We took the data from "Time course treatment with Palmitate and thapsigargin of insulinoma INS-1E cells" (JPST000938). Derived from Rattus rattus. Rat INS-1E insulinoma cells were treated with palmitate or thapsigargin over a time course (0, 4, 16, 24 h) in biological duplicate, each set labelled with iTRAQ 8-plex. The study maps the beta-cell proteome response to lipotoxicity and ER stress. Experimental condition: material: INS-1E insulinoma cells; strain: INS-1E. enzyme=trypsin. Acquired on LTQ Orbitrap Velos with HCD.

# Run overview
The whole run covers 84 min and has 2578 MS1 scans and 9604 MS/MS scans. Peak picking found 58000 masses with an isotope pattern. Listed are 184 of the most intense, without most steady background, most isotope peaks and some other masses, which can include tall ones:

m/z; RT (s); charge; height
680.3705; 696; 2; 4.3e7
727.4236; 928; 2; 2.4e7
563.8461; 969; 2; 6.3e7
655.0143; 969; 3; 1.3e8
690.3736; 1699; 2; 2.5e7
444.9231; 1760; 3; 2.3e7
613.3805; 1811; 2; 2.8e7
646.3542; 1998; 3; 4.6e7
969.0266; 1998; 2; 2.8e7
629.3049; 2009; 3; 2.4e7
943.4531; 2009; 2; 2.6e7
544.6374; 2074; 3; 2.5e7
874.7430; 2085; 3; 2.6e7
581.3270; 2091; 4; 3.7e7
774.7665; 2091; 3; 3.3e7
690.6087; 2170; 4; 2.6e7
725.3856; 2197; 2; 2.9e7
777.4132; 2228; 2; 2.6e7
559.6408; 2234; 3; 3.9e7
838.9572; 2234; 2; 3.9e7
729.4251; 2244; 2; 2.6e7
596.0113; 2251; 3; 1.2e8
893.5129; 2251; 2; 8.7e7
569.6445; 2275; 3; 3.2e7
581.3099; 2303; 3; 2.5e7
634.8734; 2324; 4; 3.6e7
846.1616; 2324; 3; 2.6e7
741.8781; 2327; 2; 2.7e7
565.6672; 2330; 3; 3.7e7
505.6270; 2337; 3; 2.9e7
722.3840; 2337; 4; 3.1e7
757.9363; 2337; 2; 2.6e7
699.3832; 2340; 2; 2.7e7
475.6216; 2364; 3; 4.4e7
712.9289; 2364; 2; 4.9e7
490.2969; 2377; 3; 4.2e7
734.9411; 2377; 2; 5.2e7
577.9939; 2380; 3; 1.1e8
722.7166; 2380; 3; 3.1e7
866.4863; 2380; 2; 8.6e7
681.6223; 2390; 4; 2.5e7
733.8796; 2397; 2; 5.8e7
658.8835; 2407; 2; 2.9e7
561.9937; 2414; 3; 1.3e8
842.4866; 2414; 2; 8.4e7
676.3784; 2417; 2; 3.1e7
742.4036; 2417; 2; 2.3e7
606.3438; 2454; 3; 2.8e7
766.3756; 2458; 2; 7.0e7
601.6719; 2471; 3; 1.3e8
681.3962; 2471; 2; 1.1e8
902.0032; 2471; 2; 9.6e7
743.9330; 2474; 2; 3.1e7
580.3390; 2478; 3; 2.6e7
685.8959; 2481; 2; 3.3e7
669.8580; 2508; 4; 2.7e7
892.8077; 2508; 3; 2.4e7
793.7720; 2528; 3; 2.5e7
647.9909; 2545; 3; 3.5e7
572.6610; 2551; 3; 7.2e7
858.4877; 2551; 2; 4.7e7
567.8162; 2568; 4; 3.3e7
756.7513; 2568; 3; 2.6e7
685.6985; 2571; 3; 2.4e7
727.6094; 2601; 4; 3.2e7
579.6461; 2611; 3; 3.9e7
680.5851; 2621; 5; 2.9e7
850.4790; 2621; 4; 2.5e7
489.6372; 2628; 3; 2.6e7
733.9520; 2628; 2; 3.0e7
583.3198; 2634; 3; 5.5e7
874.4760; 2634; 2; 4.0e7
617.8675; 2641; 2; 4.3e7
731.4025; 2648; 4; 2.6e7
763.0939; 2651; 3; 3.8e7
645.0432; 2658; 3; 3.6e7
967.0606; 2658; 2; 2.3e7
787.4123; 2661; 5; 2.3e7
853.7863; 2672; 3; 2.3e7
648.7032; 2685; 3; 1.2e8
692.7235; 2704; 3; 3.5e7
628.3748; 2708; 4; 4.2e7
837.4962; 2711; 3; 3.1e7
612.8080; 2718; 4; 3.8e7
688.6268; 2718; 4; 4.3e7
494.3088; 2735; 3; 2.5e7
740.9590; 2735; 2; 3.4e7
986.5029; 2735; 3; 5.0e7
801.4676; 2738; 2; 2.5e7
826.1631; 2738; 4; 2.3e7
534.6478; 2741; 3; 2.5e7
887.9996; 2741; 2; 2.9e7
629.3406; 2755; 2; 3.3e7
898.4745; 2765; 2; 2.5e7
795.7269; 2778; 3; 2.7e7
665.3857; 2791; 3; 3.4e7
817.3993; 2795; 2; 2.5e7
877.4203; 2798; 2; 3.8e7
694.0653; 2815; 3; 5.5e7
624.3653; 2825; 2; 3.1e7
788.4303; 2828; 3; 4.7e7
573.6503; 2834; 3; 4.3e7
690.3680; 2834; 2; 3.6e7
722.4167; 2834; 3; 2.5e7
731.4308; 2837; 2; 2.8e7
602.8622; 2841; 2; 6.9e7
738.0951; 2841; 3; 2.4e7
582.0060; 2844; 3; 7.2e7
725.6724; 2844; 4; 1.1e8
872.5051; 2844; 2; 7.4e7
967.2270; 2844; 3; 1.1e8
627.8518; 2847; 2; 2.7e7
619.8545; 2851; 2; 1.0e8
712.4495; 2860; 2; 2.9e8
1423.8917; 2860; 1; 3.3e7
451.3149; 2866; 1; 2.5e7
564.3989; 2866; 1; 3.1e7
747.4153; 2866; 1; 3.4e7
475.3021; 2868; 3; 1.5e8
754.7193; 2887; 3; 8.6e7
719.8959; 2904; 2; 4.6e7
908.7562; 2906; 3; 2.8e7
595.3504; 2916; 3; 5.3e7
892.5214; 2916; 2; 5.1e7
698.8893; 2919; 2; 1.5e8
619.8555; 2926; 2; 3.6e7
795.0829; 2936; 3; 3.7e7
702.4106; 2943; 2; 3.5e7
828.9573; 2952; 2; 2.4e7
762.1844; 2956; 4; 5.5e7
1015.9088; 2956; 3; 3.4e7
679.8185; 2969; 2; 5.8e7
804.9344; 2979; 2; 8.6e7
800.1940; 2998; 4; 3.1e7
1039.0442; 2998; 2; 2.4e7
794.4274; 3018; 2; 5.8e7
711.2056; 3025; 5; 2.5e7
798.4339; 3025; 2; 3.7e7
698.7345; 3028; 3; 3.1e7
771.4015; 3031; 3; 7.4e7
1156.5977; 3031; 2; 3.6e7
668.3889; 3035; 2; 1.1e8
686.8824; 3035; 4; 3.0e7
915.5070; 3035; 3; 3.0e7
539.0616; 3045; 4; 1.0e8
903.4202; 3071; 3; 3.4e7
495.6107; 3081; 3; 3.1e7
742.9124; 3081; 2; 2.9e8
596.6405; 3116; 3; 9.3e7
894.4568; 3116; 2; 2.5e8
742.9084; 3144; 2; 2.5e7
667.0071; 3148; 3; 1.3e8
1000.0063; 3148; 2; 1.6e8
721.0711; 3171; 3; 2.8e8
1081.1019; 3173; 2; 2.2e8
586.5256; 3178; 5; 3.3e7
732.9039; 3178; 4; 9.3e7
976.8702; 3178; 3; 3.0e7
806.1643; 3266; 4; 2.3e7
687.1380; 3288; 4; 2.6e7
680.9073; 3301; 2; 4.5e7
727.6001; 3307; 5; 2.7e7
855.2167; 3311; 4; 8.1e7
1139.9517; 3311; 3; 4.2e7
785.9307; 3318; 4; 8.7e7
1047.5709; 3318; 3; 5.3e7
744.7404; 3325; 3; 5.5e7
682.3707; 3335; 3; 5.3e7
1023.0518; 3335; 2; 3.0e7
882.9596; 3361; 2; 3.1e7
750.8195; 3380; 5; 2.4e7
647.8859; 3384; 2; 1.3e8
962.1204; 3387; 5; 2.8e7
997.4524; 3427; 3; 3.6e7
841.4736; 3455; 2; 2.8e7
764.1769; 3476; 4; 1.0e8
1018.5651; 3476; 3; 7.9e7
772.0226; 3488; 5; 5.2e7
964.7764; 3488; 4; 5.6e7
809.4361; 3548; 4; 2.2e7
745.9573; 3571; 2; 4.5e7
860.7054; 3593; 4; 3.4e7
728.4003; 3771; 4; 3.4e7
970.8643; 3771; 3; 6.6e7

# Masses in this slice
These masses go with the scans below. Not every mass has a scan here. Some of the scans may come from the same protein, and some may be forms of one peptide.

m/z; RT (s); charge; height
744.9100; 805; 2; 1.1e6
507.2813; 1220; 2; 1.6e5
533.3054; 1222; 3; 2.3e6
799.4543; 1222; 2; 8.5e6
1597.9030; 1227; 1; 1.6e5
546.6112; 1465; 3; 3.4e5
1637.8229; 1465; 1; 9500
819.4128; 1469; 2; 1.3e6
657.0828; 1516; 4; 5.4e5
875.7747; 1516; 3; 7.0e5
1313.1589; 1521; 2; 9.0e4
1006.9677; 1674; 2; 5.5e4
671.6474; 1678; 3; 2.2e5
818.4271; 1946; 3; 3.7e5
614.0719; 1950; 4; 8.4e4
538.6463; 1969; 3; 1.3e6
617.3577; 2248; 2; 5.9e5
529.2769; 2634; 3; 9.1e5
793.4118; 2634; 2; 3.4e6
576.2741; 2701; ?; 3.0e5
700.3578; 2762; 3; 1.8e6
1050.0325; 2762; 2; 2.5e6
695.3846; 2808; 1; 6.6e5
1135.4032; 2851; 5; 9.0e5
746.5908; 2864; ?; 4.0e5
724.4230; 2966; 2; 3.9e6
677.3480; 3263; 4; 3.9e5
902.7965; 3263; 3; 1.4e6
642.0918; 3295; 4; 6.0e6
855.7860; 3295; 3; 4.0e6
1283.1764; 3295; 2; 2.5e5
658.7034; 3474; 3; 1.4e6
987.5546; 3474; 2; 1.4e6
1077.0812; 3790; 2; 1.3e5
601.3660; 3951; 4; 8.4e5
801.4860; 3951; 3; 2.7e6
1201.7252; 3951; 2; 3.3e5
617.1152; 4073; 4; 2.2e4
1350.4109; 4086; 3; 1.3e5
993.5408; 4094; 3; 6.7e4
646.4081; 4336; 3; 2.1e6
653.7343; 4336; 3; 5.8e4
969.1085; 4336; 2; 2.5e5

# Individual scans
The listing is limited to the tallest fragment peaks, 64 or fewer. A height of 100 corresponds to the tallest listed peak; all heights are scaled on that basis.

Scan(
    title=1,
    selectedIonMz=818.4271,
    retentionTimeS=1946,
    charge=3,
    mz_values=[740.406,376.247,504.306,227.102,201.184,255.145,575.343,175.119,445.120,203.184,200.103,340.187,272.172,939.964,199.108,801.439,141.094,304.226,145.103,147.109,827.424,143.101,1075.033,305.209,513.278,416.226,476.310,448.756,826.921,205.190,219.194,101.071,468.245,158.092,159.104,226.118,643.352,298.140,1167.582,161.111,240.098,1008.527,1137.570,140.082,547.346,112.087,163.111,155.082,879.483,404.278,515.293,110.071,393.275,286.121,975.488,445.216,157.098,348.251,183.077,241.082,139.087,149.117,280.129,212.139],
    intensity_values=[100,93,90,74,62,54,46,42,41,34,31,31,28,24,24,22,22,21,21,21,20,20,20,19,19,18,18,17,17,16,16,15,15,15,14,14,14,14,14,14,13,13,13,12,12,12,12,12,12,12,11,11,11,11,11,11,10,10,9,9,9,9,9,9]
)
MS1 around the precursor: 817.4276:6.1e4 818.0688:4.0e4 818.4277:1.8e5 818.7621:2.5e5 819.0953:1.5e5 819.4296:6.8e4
Labelled peaks:
| m/z | ion |
|---|---|
| 175.119 | y1 +R |
| 272.172 | y2 +P |
| 416.226 | y4 +GS |
| 515.293 | y5 +V |
| 643.352 | y7 +GA |
| 740.406 | y8 +P |
| 448.756 | y9^2+ +R |
| 513.278 | y10^2+ +E |
| 826.921 | y15^2+ |
| 939.964 | y17^2+ +PE |
| 975.488 | y18^2+ +A |
| 376.247 | b1 +[iTRAQ8plex]-A |
| 504.306 | b2 +Q |
| 575.343 | b3 +A |
| 801.439 | b5 +PE |
| 158.092 | y1-NH3 |
| 255.145 | y2-NH3 |
| 200.103 | y4-NH3^2+ |
| 879.483 | y9-NH3 |
| 1008.527 | y10-NH3 |
| 1137.570 | y11-NH3 |
| 348.251 | a1 |
| 476.310 | a2 |
| 547.346 | a3 |
| 155.082 | PG internal |
| 157.098 | VG internal |
| 199.108 | PE-CO internal |
| 226.118 | PGA internal |
| 227.102 | PE internal |
| 280.129 | APE-H2O internal |
| 298.140 | APE internal |
| 340.187 | PEL internal |
| 468.245 | PELQ internal |
| 101.071 | imm(Q) |
| 112.087 | imm(R-NH3) |
| 305.209 | whole tag |
| 827.424 | y15^2+ isotope |
Top hit: [iTRAQ8plex]-AQAPELQQEEERPGAVGSPR [99%]

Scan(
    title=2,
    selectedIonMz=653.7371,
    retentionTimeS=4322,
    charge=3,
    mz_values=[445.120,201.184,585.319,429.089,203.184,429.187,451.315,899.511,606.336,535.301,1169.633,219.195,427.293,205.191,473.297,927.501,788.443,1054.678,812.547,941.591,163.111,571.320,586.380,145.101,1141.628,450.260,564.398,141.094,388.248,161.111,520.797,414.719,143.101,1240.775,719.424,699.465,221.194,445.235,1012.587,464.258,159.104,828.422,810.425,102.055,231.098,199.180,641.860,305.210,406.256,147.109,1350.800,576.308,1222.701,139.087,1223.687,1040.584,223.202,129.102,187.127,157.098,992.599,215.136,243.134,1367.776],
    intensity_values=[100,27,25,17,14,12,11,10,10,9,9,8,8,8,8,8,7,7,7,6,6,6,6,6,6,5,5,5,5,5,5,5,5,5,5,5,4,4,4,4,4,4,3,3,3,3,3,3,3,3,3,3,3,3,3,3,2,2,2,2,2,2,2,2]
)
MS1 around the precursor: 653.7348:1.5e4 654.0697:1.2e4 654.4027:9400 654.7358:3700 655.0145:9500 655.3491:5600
Labelled peaks:
| m/z | ion |
|---|---|
| 451.315 | y1 +K[iTRAQ8plex] |
| 564.398 | y2 +L |
| 941.591 | y5 +E[Cation:Na]LL |
| 1054.678 | y6 +I |
| 1240.775 | y8 +SV |
| 406.256 | b1 +[iTRAQ8plex]-T |
| 535.301 | b2 +E |
| 606.336 | b3 +A |
| 719.424 | b4 +L |
| 1169.633 | b8 |
| 788.443 | b5-H2O |
| 1141.628 | a8 |
| 102.055 | imm(E) |
| 305.210 | whole tag |
Top hit: [iTRAQ8plex]-TEALSVIELLLK[iTRAQ8plex] with a sodium ion in place of a proton (+21.982 Da) (unlocalised) [90%]

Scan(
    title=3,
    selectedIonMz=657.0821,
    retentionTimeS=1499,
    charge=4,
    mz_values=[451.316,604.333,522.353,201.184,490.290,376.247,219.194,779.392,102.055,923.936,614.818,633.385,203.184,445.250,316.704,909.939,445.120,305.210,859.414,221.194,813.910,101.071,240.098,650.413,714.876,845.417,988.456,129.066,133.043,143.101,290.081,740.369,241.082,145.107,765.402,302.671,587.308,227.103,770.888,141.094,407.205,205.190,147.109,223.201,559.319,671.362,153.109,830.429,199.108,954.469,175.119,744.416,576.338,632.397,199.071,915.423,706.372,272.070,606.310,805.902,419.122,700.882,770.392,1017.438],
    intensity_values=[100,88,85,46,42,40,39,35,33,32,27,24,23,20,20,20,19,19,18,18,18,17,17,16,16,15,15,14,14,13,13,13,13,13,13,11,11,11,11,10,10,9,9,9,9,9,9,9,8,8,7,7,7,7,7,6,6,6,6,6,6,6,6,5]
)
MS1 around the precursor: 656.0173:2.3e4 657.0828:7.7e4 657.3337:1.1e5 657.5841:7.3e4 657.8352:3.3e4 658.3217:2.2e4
Labelled peaks:
| m/z | ion |
|---|---|
| 451.316 | y1 +K[iTRAQ8plex] |
| 522.353 | y2 +A |
| 650.413 | y3 +Q |
| 376.247 | b1 +[iTRAQ8plex]-A |
| 490.290 | b2 +N |
| 604.333 | b3 +N |
| 830.429 | b5 +PE |
| 614.818 | b8^2+ +QNR |
| 671.362 | b9^2+ +L |
| 714.876 | b10^2+ +S |
| 779.392 | b11^2+ +E |
| 859.414 | b12^2+ +C[Carbamidomethyl] |
| 923.936 | b13^2+ +E |
| 988.456 | b14^2+ +E |
| 632.397 | y3-H2O |
| 633.385 | y3-NH3 |
| 587.308 | b3-NH3 |
| 606.310 | b8-NH3^2+ |
| 706.372 | b10-NH3^2+ |
| 770.392 | b11-H2O^2+ |
| 770.888 | b11-NH3^2+ |
| 915.423 | b13-NH3^2+ |
| 576.338 | a3 |
| 199.108 | PE-CO internal |
| 227.103 | PE internal |
| 272.070 | EC[Carbamidomethyl]-H2O internal |
| 290.081 | EC[Carbamidomethyl] internal |
| 419.122 | EC[Carbamidomethyl]E internal |
| 101.071 | imm(Q) |
| 102.055 | imm(E) |
| 133.043 | imm(C(cam)) |
| 305.210 | whole tag |
Top hit: [iTRAQ8plex]-ANNPEQNRLSEC[Carbamidomethyl]EEQAK[iTRAQ8plex] [99%]

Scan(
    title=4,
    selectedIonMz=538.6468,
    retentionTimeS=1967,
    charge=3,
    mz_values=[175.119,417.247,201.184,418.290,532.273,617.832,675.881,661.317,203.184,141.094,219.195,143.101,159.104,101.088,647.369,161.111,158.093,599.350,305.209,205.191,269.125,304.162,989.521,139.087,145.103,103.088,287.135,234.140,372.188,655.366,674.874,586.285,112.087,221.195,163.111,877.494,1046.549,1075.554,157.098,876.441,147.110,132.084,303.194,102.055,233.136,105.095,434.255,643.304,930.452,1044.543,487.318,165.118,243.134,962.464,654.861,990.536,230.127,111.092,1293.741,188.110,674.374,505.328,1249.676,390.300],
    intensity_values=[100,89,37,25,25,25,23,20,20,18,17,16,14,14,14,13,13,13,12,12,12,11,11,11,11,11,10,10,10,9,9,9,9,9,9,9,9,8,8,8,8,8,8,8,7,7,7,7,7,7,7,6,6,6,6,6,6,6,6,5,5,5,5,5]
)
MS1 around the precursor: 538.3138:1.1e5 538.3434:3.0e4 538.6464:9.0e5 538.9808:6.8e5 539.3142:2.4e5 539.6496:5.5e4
Labelled peaks: -
Top hit: unidentified

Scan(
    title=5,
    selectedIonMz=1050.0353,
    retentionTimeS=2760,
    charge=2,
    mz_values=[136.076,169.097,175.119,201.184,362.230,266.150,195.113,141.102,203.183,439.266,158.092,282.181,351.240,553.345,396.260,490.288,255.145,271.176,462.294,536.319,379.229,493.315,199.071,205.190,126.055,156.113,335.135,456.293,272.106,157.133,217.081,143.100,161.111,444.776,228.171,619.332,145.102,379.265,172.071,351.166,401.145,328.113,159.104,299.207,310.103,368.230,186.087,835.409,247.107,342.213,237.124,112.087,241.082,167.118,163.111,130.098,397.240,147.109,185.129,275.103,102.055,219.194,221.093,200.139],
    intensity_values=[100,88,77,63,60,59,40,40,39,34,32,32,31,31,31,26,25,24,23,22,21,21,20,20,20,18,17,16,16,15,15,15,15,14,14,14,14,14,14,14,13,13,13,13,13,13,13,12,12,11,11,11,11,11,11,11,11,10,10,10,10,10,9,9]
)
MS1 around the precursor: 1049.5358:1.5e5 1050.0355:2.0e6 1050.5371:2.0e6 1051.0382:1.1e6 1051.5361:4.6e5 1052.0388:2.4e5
Labelled peaks:
| m/z | ion |
|---|---|
| 175.119 | y1 +R |
| 456.293 | y4 +PAL |
| 553.345 | y5 +P |
| 362.230 | b1 +[iTRAQ8plex]-G |
| 490.288 | b2 +Q |
| 619.332 | b3 +E |
| 835.409 | b5 +SE |
| 158.092 | y1-NH3 |
| 271.176 | y2-NH3 |
| 342.213 | y3-NH3 |
| 439.266 | y4-NH3 |
| 536.319 | y5-NH3 |
| 462.294 | a2 |
| 266.150 | PPA internal |
| 282.181 | PAL internal |
| 335.135 | YGN internal |
| 379.229 | PPAL internal |
| 102.055 | imm(E) |
| 112.087 | imm(R-NH3) |
| 136.076 | imm(Y) |
Top hit: [iTRAQ8plex]-GQESEYGNITYPPALR [90%]

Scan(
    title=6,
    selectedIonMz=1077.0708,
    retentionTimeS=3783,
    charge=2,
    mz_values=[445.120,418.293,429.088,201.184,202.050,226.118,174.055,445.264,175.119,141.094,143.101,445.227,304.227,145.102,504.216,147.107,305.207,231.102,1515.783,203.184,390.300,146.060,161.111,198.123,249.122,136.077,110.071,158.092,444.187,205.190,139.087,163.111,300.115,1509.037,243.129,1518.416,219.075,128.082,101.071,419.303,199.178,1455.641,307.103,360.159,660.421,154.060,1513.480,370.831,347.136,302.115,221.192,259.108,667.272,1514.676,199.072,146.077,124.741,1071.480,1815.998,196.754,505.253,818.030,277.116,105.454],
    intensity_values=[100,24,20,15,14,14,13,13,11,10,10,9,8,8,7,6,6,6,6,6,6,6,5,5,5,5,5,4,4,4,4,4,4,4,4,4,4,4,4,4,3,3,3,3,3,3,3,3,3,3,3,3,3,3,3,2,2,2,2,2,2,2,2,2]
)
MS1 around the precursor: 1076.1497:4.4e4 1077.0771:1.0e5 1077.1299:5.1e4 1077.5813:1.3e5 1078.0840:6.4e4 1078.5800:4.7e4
Labelled peaks: -
Top hit: not identified

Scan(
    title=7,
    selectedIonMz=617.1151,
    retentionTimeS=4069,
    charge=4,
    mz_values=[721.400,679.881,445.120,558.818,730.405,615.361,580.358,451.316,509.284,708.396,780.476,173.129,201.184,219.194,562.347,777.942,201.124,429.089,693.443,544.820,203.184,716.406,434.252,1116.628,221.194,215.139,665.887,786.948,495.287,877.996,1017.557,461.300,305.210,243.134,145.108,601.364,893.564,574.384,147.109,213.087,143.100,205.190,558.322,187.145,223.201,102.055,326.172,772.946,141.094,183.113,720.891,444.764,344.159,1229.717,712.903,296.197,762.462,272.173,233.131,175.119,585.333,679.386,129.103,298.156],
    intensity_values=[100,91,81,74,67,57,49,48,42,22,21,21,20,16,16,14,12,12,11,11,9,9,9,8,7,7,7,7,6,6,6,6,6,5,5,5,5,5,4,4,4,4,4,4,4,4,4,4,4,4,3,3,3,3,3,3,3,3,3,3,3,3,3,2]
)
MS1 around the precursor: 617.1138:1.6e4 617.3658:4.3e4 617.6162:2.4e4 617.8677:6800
Labelled peaks:
| m/z | ion |
|---|---|
| 451.316 | y1 +K[iTRAQ8plex] |
| 580.358 | y2 +E |
| 693.443 | y3 +L |
| 780.476 | y4 +S |
| 893.564 | y5 +L |
| 434.252 | b1 +[iTRAQ8plex]-E |
| 444.764 | b5^2+ |
| 1017.557 | b6 +E |
| 509.284 | b6^2+ |
| 1116.628 | b7 +V |
| 558.818 | b7^2+ |
| 1229.717 | b8 +I |
| 615.361 | b8^2+ |
| 679.881 | b9^2+ +E |
| 730.405 | b10^2+ +T |
| 786.948 | b11^2+ +L |
| 562.347 | y2-H2O |
| 762.462 | y4-H2O |
| 721.400 | b10-H2O^2+ |
| 777.942 | b11-H2O^2+ |
| 877.996 | b13-H2O^2+ |
| 173.129 | LS-CO internal |
| 183.113 | LS-H2O internal |
| 187.145 | TL-CO internal |
| 201.124 | LS internal |
| 215.139 | TL internal |
| 243.134 | IE internal |
| 102.055 | imm(E) |
| 305.210 | whole tag |
Top hit: [iTRAQ8plex]-EGRLQEVIETLLSLEK[iTRAQ8plex] [99%]

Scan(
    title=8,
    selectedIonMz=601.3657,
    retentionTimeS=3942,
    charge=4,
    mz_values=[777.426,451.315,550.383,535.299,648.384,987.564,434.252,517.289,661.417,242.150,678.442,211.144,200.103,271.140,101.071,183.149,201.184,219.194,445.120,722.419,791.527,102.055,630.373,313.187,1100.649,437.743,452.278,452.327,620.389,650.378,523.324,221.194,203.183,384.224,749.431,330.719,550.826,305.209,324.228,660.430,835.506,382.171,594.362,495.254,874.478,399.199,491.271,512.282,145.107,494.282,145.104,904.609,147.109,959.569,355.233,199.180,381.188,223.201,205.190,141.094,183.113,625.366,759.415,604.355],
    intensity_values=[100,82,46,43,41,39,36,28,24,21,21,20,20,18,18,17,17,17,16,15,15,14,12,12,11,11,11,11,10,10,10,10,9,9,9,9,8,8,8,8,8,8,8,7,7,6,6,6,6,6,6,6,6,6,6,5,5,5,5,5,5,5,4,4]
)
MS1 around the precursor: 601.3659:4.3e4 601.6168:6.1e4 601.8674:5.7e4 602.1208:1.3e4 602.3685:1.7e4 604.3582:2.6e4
Labelled peaks:
| m/z | ion |
|---|---|
| 451.315 | y1 +K[iTRAQ8plex] |
| 550.383 | y2 +V |
| 678.442 | y3 +Q |
| 791.527 | y4 +L |
| 904.609 | y5 +L |
| 434.252 | b1 +[iTRAQ8plex]-E |
| 535.299 | b2 +T |
| 648.384 | b3 +L |
| 777.426 | b4 +E |
| 874.478 | b5 +P |
| 987.564 | b6 +L |
| 1100.649 | b7 +I |
| 660.430 | y3-H2O |
| 661.417 | y3-NH3 |
| 517.289 | b2-H2O |
| 630.373 | b3-H2O |
| 759.415 | b4-H2O |
| 620.389 | a3 |
| 749.431 | a4 |
| 959.569 | a6 |
| 183.149 | PL-CO internal |
| 200.103 | QA internal |
| 211.144 | PL internal |
| 242.150 | IQ internal |
| 271.140 | QAA internal |
| 313.187 | IQA internal |
| 324.228 | PLI internal |
| 355.233 | LIQ internal |
| 384.224 | IQAA internal |
| 399.199 | QAAQ internal |
| 452.278 | PLIQ internal |
| 523.324 | PLIQA internal |
| 594.362 | PLIQAA internal |
| 101.071 | imm(Q) |
| 102.055 | imm(E) |
| 305.209 | whole tag |
Top hit: [iTRAQ8plex]-ETLEPLIQAAQLLQVK[iTRAQ8plex] [99%]

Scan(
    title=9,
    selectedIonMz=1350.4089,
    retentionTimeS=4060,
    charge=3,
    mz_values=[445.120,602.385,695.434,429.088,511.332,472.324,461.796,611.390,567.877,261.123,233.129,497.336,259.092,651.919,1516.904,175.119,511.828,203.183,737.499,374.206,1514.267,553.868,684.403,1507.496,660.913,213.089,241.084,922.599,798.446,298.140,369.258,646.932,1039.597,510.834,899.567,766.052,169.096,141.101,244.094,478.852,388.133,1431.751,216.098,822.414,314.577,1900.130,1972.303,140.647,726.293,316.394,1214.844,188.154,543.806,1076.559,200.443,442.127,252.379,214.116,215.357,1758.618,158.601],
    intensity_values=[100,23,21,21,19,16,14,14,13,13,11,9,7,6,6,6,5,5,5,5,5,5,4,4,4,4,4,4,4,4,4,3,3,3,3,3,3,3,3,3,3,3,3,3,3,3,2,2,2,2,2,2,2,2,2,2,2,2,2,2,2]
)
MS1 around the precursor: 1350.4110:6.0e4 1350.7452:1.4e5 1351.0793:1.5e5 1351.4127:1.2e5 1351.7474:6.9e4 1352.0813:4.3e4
Labelled peaks: -
Top hit: not identified

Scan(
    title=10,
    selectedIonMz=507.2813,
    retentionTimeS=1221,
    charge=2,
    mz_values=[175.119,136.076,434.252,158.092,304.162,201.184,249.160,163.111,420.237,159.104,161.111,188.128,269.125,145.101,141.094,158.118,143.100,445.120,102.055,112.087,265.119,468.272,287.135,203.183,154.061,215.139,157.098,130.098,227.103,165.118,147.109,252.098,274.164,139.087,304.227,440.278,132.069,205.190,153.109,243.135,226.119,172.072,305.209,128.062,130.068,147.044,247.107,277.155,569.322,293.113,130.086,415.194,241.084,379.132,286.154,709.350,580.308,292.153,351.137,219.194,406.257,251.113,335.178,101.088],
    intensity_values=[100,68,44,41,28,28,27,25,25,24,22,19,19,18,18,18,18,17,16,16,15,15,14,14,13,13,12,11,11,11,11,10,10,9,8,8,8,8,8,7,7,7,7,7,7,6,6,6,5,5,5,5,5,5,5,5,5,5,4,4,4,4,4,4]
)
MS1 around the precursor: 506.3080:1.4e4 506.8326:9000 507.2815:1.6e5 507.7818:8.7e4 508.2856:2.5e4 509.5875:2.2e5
Labelled peaks: -
Top hit: not identified

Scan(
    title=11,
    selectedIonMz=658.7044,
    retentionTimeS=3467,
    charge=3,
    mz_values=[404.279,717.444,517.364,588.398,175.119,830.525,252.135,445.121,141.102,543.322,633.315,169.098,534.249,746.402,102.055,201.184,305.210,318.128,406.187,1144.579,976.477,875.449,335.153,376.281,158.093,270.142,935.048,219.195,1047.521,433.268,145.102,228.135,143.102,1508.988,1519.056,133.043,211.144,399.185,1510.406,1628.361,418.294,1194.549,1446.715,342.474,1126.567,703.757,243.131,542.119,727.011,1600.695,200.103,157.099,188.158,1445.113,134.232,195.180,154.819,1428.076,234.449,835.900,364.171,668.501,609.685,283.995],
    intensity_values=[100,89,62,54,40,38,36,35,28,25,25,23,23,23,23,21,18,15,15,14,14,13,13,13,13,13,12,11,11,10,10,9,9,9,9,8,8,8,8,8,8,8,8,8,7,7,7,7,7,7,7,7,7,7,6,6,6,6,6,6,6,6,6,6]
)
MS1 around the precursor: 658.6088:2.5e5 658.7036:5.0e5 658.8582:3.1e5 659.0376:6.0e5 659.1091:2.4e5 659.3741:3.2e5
Labelled peaks:
| m/z | ion |
|---|---|
| 175.119 | y1 +R |
| 335.153 | y2 +C[Carbamidomethyl] |
| 406.187 | y3 +A |
| 534.249 | y4 +Q |
| 633.315 | y5 +V |
| 746.402 | y6 +L |
| 875.449 | y7 +E |
| 976.477 | y8 +T |
| 1047.521 | y9 +A |
| 1144.579 | y10 +P |
| 404.279 | b1 +[iTRAQ8plex]-V |
| 517.364 | b2 +L |
| 588.398 | b3 +A |
| 717.444 | b4 +E |
| 830.525 | b5 +L |
| 158.093 | y1-NH3 |
| 318.128 | y2-NH3 |
| 1126.567 | y10-H2O |
| 376.281 | a1 |
| 141.102 | PA-CO internal |
| 169.098 | PA internal |
| 200.103 | QA internal |
| 211.144 | LP internal |
| 228.135 | VQ internal |
| 243.131 | EL internal |
| 252.135 | PAT-H2O internal |
| 270.142 | PAT internal |
| 399.185 | PATE internal |
| 102.055 | imm(E) |
| 133.043 | imm(C(cam)) |
| 305.210 | whole tag |
Top hit: [iTRAQ8plex]-VLAELPATELVQAC[Carbamidomethyl]R [99%]

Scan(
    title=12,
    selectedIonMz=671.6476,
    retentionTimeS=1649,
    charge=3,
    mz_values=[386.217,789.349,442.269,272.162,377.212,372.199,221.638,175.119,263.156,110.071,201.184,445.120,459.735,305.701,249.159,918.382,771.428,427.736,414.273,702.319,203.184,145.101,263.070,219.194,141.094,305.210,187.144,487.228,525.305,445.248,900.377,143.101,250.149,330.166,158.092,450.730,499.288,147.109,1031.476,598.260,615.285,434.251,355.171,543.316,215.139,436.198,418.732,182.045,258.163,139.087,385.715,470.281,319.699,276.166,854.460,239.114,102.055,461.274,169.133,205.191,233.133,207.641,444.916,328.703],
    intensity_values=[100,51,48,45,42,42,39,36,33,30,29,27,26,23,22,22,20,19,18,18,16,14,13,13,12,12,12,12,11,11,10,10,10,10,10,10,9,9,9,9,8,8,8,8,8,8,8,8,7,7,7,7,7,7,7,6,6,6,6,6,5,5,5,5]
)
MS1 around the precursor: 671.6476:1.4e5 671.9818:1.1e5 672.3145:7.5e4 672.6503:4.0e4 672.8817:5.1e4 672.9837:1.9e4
Labelled peaks:
| m/z | ion |
|---|---|
| 175.119 | y1 +R |
| 436.198 | y3 +NM[Oxidation] |
| 442.269 | b1 +[iTRAQ8plex]-H |
| 221.638 | b1^2+ |
| 543.316 | b2 +T |
| 272.162 | b2^2+ |
| 328.703 | b3^2+ +L |
| 771.428 | b4 +D |
| 386.217 | b4^2+ |
| 459.735 | b5^2+ +M[Oxidation] |
| 158.092 | y1-NH3 |
| 372.199 | y3-CH4SO |
| 487.228 | y4-CH4SO |
| 615.285 | y5-CH4SO |
| 702.319 | y6-CH4SO |
| 789.349 | y7-CH4SO |
| 918.382 | y8-CH4SO |
| 1031.476 | y9-CH4SO |
| 525.305 | b2-H2O |
| 263.156 | b2-H2O^2+ |
| 319.699 | b3-H2O^2+ |
| 377.212 | b4-H2O^2+ |
| 854.460 | b5-CH4SO |
| 450.730 | b5-H2O^2+ |
| 414.273 | a1 |
| 187.144 | TL-CO internal |
| 215.139 | TL internal |
| 263.070 | DM[Oxidation] internal |
| 330.166 | TLD internal |
| 102.055 | imm(E) |
| 110.071 | imm(H) |
| 305.210 | whole tag |
Top hit: [iTRAQ8plex]-HTLDM[Oxidation]LESSQDNM[Oxidation]R [99%]

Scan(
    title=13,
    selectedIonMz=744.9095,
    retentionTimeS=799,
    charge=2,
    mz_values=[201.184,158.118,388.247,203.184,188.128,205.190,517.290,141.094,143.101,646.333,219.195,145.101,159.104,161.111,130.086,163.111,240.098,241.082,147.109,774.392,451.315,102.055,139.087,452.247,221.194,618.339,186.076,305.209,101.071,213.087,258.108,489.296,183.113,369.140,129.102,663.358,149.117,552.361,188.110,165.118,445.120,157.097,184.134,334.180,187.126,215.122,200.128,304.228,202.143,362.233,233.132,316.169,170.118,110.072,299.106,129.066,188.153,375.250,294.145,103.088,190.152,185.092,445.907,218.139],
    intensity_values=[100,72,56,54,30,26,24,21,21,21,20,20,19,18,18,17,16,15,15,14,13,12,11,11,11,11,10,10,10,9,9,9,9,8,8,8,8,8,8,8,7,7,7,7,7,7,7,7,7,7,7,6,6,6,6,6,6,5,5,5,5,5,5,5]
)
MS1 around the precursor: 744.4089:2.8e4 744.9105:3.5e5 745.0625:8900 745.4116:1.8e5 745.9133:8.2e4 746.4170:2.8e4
Labelled peaks:
| m/z | ion |
|---|---|
| 451.315 | y1 +K[iTRAQ8plex] |
| 552.361 | y2 +T |
| 452.247 | b1 +[iTRAQ8plex]-M[Oxidation] |
| 517.290 | b2-CH4SO |
| 646.333 | b3-CH4SO |
| 774.392 | b4-CH4SO |
| 101.071 | imm(Q) |
| 102.055 | imm(E) |
| 305.209 | whole tag |
Top hit: [iTRAQ8plex]-M[Oxidation]EEQVTK[iTRAQ8plex] [80%]; or none of these [20%]

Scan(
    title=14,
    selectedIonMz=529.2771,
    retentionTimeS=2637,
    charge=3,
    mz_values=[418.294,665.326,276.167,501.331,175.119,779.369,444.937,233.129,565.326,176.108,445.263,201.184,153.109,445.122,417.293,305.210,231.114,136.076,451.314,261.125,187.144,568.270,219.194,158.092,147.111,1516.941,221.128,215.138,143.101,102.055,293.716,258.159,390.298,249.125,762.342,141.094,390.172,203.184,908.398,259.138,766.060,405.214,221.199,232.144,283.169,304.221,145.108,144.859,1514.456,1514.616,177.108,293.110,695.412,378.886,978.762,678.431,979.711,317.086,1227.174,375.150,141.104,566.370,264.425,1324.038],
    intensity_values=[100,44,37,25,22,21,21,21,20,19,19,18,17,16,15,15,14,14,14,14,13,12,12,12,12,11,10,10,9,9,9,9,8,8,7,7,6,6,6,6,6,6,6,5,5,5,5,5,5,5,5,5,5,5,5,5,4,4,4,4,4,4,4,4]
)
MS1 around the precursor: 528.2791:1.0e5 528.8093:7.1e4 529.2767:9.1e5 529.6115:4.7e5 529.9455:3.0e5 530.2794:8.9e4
Labelled peaks:
| m/z | ion |
|---|---|
| 175.119 | y1 +R |
| 276.167 | y2 +T |
| 405.214 | y3 +E |
| 568.270 | y4 +Y |
| 665.326 | y5 +P |
| 779.369 | y6 +N |
| 908.398 | y7 +E |
| 418.294 | b1 +[iTRAQ8plex]-L |
| 565.326 | b2 +M[Oxidation] |
| 678.431 | b3 +I |
| 158.092 | y1-NH3 |
| 258.159 | y2-H2O |
| 259.138 | y2-NH3 |
| 762.342 | y6-NH3 |
| 501.331 | b2-CH4SO |
| 390.298 | a1 |
| 233.129 | M[Oxidation]I-CO internal |
| 261.125 | M[Oxidation]I internal |
| 293.110 | YE internal |
| 390.172 | M[Oxidation]IE internal |
| 102.055 | imm(E) |
| 136.076 | imm(Y) |
| 305.210 | whole tag |
Top hit: [iTRAQ8plex]-LM[Oxidation]IENPYETR [99%]

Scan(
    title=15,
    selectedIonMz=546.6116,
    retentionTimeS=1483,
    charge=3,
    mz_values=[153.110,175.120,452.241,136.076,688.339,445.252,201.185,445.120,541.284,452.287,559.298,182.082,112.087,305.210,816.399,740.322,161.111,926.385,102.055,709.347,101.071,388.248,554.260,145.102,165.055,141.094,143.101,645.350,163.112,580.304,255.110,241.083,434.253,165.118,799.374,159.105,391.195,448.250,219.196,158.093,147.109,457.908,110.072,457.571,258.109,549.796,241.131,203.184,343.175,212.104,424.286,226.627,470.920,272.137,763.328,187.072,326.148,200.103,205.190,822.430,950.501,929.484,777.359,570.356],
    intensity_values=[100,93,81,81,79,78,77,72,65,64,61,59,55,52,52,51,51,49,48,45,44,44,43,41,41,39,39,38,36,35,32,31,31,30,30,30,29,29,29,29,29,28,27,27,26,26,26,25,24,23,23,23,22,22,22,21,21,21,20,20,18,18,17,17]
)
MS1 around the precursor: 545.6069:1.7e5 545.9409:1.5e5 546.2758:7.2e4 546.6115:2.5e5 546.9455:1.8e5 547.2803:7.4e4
Labelled peaks:
| m/z | ion |
|---|---|
| 175.120 | y1 +R |
| 559.298 | y5 |
| 688.339 | y6 +E |
| 816.399 | y7 +Q |
| 929.484 | y8 +L |
| 452.241 | b1 +[iTRAQ8plex]-M[Oxidation] |
| 580.304 | b2 +Q |
| 709.347 | b3 +E |
| 822.430 | b4 +L |
| 950.501 | b5 +Q |
| 158.093 | y1-NH3 |
| 343.175 | y3-NH3 |
| 799.374 | y7-NH3 |
| 645.350 | b3-CH4SO |
| 101.071 | imm(Q) |
| 102.055 | imm(E) |
| 112.087 | imm(R-NH3) |
| 305.210 | whole tag |
Top hit: [iTRAQ8plex]-M[Oxidation]QELQEAQNAR [99%]

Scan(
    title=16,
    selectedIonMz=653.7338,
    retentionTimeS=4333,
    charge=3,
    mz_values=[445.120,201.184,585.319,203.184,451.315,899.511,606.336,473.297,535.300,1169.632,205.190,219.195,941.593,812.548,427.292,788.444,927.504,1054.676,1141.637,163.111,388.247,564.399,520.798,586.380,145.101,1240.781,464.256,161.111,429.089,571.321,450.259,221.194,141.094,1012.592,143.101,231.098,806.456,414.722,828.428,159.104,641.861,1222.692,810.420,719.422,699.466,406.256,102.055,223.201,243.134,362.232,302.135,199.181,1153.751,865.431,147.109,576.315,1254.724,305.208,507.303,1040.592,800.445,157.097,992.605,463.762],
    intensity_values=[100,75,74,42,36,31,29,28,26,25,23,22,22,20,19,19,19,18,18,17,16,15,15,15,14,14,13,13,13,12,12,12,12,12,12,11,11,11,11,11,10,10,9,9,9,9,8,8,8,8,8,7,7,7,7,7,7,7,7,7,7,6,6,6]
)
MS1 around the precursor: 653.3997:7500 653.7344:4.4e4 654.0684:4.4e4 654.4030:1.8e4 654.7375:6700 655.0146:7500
The same precursor as scan 2 and at about the same time. Shared peaks include scan 2's b3, b4, b8, y1, y2, y5, y6 and y8.
Labelled peaks:
| m/z | ion |
|---|---|
| 451.315 | y1 +K[iTRAQ8plex] |
| 564.399 | y2 +L |
| 941.593 | y5 +E[Cation:Na]LL |
| 1054.676 | y6 +I |
| 1153.751 | y7 +V |
| 1240.781 | y8 +S |
| 406.256 | b1 +[iTRAQ8plex]-T |
| 535.300 | b2 +E |
| 606.336 | b3 +A |
| 719.422 | b4 +L |
| 806.456 | b5 +S |
| 1169.632 | b8 +VIE[Cation:Na] |
| 788.444 | b5-H2O |
| 507.303 | a2 |
| 1141.637 | a8 |
| 102.055 | imm(E) |
| 305.208 | whole tag |
Top hit: [iTRAQ8plex]-TEALSVIELLLK[iTRAQ8plex] and a sodium ion in place of a proton (+21.982 Da), position not fixed by the fragments [90%]

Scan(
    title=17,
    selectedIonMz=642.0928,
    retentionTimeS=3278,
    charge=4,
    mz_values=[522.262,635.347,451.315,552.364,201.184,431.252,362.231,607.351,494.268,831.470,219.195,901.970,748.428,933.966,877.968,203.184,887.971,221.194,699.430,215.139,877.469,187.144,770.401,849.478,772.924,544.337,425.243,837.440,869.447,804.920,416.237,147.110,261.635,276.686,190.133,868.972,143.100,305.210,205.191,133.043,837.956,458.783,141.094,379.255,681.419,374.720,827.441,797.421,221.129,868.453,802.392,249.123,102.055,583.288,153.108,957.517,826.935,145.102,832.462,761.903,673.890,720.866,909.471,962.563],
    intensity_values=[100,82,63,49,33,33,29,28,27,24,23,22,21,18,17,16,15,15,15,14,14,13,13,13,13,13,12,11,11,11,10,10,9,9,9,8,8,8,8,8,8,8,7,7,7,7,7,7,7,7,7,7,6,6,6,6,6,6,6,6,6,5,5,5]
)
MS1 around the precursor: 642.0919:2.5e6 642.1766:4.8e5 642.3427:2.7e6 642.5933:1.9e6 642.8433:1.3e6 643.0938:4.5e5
Labelled peaks:
| m/z | ion |
|---|---|
| 451.315 | y1 +K[iTRAQ8plex] |
| 552.364 | y2 +T |
| 276.686 | y2^2+ |
| 699.430 | y3 +F |
| 957.517 | y5 +EE |
| 802.392 | y10^2+ |
| 909.471 | y12^2+ +TL |
| 362.231 | b1 +[iTRAQ8plex]-G |
| 522.262 | b2 +C[Carbamidomethyl] |
| 635.347 | b3 +I |
| 748.428 | b4 +L |
| 849.478 | b5 +T |
| 962.563 | b6 +L |
| 673.890 | b9^2+ +VER |
| 804.920 | b11^2+ +M[Oxidation]D |
| 869.447 | b12^2+ +E |
| 933.966 | b13^2+ +E |
| 681.419 | y3-H2O |
| 770.401 | y10-CH4SO^2+ |
| 877.469 | y12-CH4SO^2+ |
| 831.470 | b5-H2O |
| 494.268 | a2 |
| 607.351 | a3 |
| 187.144 | LT-CO internal |
| 215.139 | LT internal |
| 221.129 | FT-CO internal |
| 249.123 | FT internal |
| 102.055 | imm(E) |
| 133.043 | imm(C(cam)) |
| 305.210 | whole tag |
| 832.462 | b5-H2O isotope |
| 877.968 | y12-CH4SO^2+ isotope |
Top hit: [iTRAQ8plex]-GC[Carbamidomethyl]ILTLVERM[Oxidation]DEEFTK[iTRAQ8plex] [99%]

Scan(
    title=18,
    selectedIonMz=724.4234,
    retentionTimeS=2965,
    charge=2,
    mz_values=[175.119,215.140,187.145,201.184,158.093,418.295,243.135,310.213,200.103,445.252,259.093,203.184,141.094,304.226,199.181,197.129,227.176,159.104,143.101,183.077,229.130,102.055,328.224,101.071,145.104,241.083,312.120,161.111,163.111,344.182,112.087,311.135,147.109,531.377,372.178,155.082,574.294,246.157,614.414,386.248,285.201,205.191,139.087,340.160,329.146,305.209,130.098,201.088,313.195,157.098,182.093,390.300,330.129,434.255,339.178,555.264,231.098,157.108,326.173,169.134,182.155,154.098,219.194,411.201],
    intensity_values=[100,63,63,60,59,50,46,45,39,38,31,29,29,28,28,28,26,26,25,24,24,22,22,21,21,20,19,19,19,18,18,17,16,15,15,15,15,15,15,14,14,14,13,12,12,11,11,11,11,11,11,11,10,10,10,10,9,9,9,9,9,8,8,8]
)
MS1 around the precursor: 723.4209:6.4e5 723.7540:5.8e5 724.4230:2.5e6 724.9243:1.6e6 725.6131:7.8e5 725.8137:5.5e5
Labelled peaks:
| m/z | ion |
|---|---|
| 175.119 | y1 +R |
| 246.157 | y2 +A |
| 445.252 | y4 +AQ |
| 574.294 | y5 +E |
| 418.295 | b1 +[iTRAQ8plex]-L |
| 531.377 | b2 +L |
| 157.108 | y1-H2O |
| 158.093 | y1-NH3 |
| 229.130 | y2-NH3 |
| 614.414 | b3-H2O |
| 390.300 | a1 |
| 310.213 | LTL-H2O internal |
| 311.135 | EAQ-H2O internal |
| 312.120 | EEA-H2O internal |
| 326.173 | TLE-H2O internal |
| 328.224 | LTL internal |
| 329.146 | EAQ internal |
| 330.129 | EEA internal |
| 344.182 | TLE internal |
| 372.178 | LEE internal |
| 101.071 | imm(Q) |
| 102.055 | imm(E) |
| 112.087 | imm(R-NH3) |
| 305.209 | whole tag |
Top hit: [iTRAQ8plex]-LLTLEEAQAR [99%]

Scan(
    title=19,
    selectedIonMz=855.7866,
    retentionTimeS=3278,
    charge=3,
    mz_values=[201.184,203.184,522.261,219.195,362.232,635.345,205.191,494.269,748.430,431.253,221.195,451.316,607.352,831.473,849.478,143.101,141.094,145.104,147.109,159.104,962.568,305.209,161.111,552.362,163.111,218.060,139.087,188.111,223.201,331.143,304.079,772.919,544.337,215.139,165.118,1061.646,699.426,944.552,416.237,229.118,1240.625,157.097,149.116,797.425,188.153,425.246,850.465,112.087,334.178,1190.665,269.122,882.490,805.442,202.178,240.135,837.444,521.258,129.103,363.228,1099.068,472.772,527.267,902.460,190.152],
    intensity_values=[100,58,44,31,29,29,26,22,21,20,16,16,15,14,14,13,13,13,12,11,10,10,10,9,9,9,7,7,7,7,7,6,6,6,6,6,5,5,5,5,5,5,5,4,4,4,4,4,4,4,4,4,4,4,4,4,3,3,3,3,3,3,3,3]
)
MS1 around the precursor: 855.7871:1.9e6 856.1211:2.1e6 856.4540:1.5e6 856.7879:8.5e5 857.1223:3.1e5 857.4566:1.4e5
Same neutral mass as scan 17, in a different charge state and at about the same time. The peaks in common include scan 17's b2, b3, b4, b5, b6, y1, y2 and y3.
Labelled peaks:
| m/z | ion |
|---|---|
| 451.316 | y1 +K[iTRAQ8plex] |
| 552.362 | y2 +T |
| 699.426 | y3 +F |
| 362.232 | b1 +[iTRAQ8plex]-G |
| 522.261 | b2 +C[Carbamidomethyl] |
| 635.345 | b3 +I |
| 748.430 | b4 +L |
| 849.478 | b5 +T |
| 962.568 | b6 +L |
| 1190.665 | b8 +VE |
| 831.473 | b5-H2O |
| 944.552 | b6-H2O |
| 494.269 | a2 |
| 607.352 | a3 |
| 112.087 | imm(R-NH3) |
| 305.209 | whole tag |
Top hit: [iTRAQ8plex]-GC[Carbamidomethyl]ILTLVERM[Oxidation]DEEFTK[iTRAQ8plex] [99%]

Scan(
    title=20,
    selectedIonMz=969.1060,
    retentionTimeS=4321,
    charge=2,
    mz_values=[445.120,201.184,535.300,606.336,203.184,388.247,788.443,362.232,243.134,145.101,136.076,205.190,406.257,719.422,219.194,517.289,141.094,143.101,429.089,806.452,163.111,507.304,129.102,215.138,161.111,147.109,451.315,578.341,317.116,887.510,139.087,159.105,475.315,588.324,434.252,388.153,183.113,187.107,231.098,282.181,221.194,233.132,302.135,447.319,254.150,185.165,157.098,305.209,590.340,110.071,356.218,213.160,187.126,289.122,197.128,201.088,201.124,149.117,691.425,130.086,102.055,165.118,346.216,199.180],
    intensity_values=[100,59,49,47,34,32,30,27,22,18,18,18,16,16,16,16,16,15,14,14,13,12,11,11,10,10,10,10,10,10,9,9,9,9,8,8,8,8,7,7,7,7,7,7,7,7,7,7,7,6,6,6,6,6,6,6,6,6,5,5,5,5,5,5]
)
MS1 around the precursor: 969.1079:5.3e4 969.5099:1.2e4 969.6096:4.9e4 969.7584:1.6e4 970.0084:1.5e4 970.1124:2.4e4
Relative to scan 16, this peptide measures about 21.98 Da lighter. The peaks in common include scan 16's b1, b2, b3, b4, b5 and y1.
Labelled peaks:
| m/z | ion |
|---|---|
| 451.315 | y1 +K[iTRAQ8plex] |
| 406.257 | b1 +[iTRAQ8plex]-T |
| 535.300 | b2 +E |
| 606.336 | b3 +A |
| 719.422 | b4 +L |
| 806.452 | b5 +S |
| 517.289 | b2-H2O |
| 588.324 | b3-H2O |
| 788.443 | b5-H2O |
| 887.510 | b6-H2O |
| 507.304 | a2 |
| 578.341 | a3 |
| 691.425 | a4 |
| 356.218 | IEL internal |
| 102.055 | imm(E) |
| 305.209 | whole tag |
Top hit: [iTRAQ8plex]-TEALSVIELLLK[iTRAQ8plex] [99%]

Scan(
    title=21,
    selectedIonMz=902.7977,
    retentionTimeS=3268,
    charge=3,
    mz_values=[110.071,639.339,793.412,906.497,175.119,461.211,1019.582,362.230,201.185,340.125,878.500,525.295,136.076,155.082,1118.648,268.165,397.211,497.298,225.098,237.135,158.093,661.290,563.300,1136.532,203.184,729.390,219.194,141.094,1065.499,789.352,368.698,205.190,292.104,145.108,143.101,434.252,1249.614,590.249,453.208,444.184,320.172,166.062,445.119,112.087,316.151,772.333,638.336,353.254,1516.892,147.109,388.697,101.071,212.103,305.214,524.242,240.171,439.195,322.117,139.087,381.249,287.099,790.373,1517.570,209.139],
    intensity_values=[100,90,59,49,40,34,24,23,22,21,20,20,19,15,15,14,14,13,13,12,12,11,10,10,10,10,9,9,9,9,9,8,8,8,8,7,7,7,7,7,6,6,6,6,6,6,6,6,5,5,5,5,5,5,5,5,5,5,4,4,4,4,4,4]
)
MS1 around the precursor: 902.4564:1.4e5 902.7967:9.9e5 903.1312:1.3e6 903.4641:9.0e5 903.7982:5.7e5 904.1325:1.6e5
Labelled peaks:
| m/z | ion |
|---|---|
| 175.119 | y1 +R |
| 461.211 | y5 |
| 590.249 | y6 +E |
| 661.290 | y7 +A |
| 789.352 | y8 +Q |
| 1065.499 | y10 +YL |
| 1136.532 | y11 +A |
| 1249.614 | y12 +L |
| 362.230 | b1 +[iTRAQ8plex]-G |
| 525.295 | b2 +Y |
| 639.339 | b3 +N |
| 793.412 | b5 +PG |
| 906.497 | b6 +L |
| 1019.582 | b7 +L |
| 1118.648 | b8 +V |
| 729.390 | b11^2+ +HSD |
| 158.093 | y1-NH3 |
| 444.184 | y5-NH3 |
| 524.242 | y10-H2O^2+ |
| 497.298 | a2 |
| 878.500 | a6 |
| 155.082 | PG internal |
| 209.139 | VH-CO internal |
| 212.103 | NP internal |
| 225.098 | HS internal |
| 237.135 | VH internal |
| 268.165 | PGL internal |
| 287.099 | GGGD internal |
| 316.151 | SDL internal |
| 322.117 | HSD-H2O internal |
| 340.125 | HSD internal |
| 381.249 | PGLL internal |
| 439.195 | VHSD internal |
| 453.208 | HSDL internal |
| 101.071 | imm(Q) |
| 110.071 | imm(H) |
| 112.087 | imm(R-NH3) |
| 136.076 | imm(Y) |
| 305.214 | whole tag |
Top hit: [iTRAQ8plex]-GYNPGLLVHSDLAYLQAEGGGDR [99%]

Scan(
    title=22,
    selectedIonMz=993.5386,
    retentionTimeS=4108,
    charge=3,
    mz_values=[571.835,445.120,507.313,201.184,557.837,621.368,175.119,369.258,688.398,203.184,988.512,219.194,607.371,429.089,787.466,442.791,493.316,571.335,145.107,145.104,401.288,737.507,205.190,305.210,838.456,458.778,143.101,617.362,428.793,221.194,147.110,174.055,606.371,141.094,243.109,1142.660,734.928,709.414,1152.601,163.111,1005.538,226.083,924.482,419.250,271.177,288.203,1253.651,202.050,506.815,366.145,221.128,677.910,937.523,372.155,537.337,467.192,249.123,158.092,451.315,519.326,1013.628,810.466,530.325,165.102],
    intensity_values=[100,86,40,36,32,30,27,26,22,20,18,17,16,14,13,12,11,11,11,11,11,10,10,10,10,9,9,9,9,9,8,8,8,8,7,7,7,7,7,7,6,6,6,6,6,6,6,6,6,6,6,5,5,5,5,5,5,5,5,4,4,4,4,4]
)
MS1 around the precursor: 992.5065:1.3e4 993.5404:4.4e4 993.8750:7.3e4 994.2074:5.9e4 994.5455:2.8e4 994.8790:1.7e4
Labelled peaks:
| m/z | ion |
|---|---|
| 175.119 | y1 +R |
| 288.203 | y2 +L |
| 401.288 | y3 +I |
| 530.325 | y4 +E |
| 617.362 | y5 +S |
| 688.398 | y6 +A |
| 787.466 | y7 +V |
| 1005.538 | y8 +W[Dioxidation] |
| 1152.601 | y9 +F |
| 1253.651 | y10 +T |
| 737.507 | b1 +[iTRAQ8plex]-K[iTRAQ8plex] |
| 369.258 | b1^2+ |
| 442.791 | b2^2+ +F |
| 1013.628 | b3 +E |
| 507.313 | b3^2+ |
| 1142.660 | b4 +E |
| 571.835 | b4^2+ |
| 621.368 | b5^2+ +V |
| 677.910 | b6^2+ +I |
| 734.928 | b7^2+ +N |
| 158.092 | y1-NH3 |
| 271.177 | y2-NH3 |
| 988.512 | y8-NH3 |
| 221.128 | TF-CO internal |
| 243.109 | NQ internal |
| 249.123 | TF internal |
| 366.145 | FW[Dioxidation] internal |
| 372.155 | NQE internal |
| 467.192 | TFW[Dioxidation] internal |
| 305.210 | whole tag |
Top hit: [iTRAQ8plex]-K[iTRAQ8plex]FEEVINQETFW[Dioxidation]VASEILR [90%]

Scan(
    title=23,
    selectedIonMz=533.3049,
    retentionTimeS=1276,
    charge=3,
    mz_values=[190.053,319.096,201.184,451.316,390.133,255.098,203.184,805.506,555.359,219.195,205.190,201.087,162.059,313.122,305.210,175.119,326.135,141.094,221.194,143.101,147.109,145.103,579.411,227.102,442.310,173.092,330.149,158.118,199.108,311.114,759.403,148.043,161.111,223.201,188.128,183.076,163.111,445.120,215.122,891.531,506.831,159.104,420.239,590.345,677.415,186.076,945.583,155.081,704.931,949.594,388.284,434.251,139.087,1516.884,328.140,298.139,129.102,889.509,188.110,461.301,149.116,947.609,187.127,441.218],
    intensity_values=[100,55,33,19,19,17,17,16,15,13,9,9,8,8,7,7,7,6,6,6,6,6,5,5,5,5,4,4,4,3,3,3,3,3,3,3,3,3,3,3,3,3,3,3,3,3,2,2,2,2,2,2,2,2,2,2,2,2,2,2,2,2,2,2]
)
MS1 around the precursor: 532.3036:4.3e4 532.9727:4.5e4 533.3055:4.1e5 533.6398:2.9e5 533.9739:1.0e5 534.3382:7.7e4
Labelled peaks:
| m/z | ion |
|---|---|
| 451.316 | y1 +K[iTRAQ8plex] |
| 442.310 | y2^2+ +K[iTRAQ8plex] |
| 506.831 | y3^2+ +E |
| 555.359 | y4^2+ +P |
| 704.931 | y7^2+ +EAV |
| 190.053 | b1 +[Acetyl]-M[Oxidation] |
| 319.096 | b2 +E |
| 390.133 | b3 +A |
| 255.098 | b2-CH4SO |
| 326.135 | b3-CH4SO |
| 162.059 | a1 |
| 173.092 | EA-CO internal |
| 183.076 | EA-H2O internal |
| 199.108 | PE-CO internal |
| 201.087 | EA internal |
| 227.102 | PE internal |
| 305.210 | whole tag |
Top hit: [Acetyl]-M[Oxidation]EAVPEK[iTRAQ8plex]K[iTRAQ8plex] [99%]

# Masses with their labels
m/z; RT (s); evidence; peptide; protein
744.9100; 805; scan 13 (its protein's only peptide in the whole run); [iTRAQ8plex]-M[Oxidation]EEQVTK[iTRAQ8plex] (uncertain); Bloc1s4, if the peptide is right (rests on one peptide)
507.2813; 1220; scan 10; unknown; -
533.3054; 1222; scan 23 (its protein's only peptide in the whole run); [Acetyl]-M[Oxidation]EAVPEK[iTRAQ8plex]K[iTRAQ8plex]; Rpl7 (rests on one peptide)
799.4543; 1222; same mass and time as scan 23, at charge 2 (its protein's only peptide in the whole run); [Acetyl]-M[Oxidation]EAVPEK[iTRAQ8plex]K[iTRAQ8plex]; Rpl7 (rests on one peptide)
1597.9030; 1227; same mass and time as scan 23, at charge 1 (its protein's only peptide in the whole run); [Acetyl]-M[Oxidation]EAVPEK[iTRAQ8plex]K[iTRAQ8plex]; Rpl7 (rests on one peptide)
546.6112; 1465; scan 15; [iTRAQ8plex]-M[Oxidation]QELQEAQNAR; Tjp2
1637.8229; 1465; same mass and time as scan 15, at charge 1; [iTRAQ8plex]-M[Oxidation]QELQEAQNAR; Tjp2
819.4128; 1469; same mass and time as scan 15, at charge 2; [iTRAQ8plex]-M[Oxidation]QELQEAQNAR; Tjp2
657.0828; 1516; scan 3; [iTRAQ8plex]-ANNPEQNRLSEC[Carbamidomethyl]EEQAK[iTRAQ8plex]; Snd1
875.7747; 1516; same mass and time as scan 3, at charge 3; [iTRAQ8plex]-ANNPEQNRLSEC[Carbamidomethyl]EEQAK[iTRAQ8plex]; Snd1
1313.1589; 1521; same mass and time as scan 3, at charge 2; [iTRAQ8plex]-ANNPEQNRLSEC[Carbamidomethyl]EEQAK[iTRAQ8plex]; Snd1
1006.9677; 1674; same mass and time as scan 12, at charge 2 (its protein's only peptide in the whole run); [iTRAQ8plex]-HTLDM[Oxidation]LESSQDNM[Oxidation]R; Plcl2 (rests on one peptide)
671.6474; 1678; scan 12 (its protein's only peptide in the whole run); [iTRAQ8plex]-HTLDM[Oxidation]LESSQDNM[Oxidation]R; Plcl2 (rests on one peptide)
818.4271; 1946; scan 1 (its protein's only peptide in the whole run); [iTRAQ8plex]-AQAPELQQEEERPGAVGSPR; Iqsec3 (rests on one peptide)
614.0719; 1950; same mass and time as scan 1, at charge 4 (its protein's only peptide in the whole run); [iTRAQ8plex]-AQAPELQQEEERPGAVGSPR; Iqsec3 (rests on one peptide)
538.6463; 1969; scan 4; unknown; -
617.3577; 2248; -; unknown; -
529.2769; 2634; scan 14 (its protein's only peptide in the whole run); [iTRAQ8plex]-LM[Oxidation]IENPYETR; Unc119b (rests on one peptide)
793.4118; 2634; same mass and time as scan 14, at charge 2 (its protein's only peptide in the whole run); [iTRAQ8plex]-LM[Oxidation]IENPYETR; Unc119b (rests on one peptide)
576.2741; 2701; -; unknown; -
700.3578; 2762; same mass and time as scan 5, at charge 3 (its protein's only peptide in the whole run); [iTRAQ8plex]-GQESEYGNITYPPALR; Ptpn6 (rests on one peptide)
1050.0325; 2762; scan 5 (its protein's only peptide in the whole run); [iTRAQ8plex]-GQESEYGNITYPPALR; Ptpn6 (rests on one peptide)
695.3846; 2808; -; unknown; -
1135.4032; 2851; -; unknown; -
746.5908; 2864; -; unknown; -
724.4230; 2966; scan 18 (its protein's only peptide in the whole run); [iTRAQ8plex]-LLTLEEAQAR; Arhgap32 (rests on one peptide)
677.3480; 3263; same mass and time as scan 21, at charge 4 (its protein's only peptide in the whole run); [iTRAQ8plex]-GYNPGLLVHSDLAYLQAEGGGDR; Nfkb1 (rests on one peptide)
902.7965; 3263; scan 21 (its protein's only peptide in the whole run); [iTRAQ8plex]-GYNPGLLVHSDLAYLQAEGGGDR; Nfkb1 (rests on one peptide)
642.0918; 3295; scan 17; [iTRAQ8plex]-GC[Carbamidomethyl]ILTLVERM[Oxidation]DEEFTK[iTRAQ8plex]; Eif3c
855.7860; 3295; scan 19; [iTRAQ8plex]-GC[Carbamidomethyl]ILTLVERM[Oxidation]DEEFTK[iTRAQ8plex]; Eif3c
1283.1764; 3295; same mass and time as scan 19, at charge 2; [iTRAQ8plex]-GC[Carbamidomethyl]ILTLVERM[Oxidation]DEEFTK[iTRAQ8plex]; Eif3c
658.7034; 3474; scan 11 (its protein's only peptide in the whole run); [iTRAQ8plex]-VLAELPATELVQAC[Carbamidomethyl]R; Fbxo2 (rests on one peptide)
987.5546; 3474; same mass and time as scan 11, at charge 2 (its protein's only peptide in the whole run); [iTRAQ8plex]-VLAELPATELVQAC[Carbamidomethyl]R; Fbxo2 (rests on one peptide)
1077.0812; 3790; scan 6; unknown; -
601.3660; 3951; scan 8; [iTRAQ8plex]-ETLEPLIQAAQLLQVK[iTRAQ8plex]; Myo5a
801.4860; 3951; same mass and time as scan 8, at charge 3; [iTRAQ8plex]-ETLEPLIQAAQLLQVK[iTRAQ8plex]; Myo5a
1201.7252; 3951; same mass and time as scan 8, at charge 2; [iTRAQ8plex]-ETLEPLIQAAQLLQVK[iTRAQ8plex]; Myo5a
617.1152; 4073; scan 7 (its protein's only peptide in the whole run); [iTRAQ8plex]-EGRLQEVIETLLSLEK[iTRAQ8plex]; Psmd12 (rests on one peptide)
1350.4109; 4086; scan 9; unknown; -
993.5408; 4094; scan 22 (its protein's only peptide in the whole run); [iTRAQ8plex]-K[iTRAQ8plex]FEEVINQETFW[Dioxidation]VASEILR; Rapgef2 (rests on one peptide)
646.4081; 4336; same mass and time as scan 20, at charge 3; [iTRAQ8plex]-TEALSVIELLLK[iTRAQ8plex]; Ecpas
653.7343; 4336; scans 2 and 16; [iTRAQ8plex]-TEALSVIELLLK[iTRAQ8plex], carrying a sodium ion in place of a proton (+21.982 Da) at an undetermined site; Ecpas
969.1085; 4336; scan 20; [iTRAQ8plex]-TEALSVIELLLK[iTRAQ8plex]; Ecpas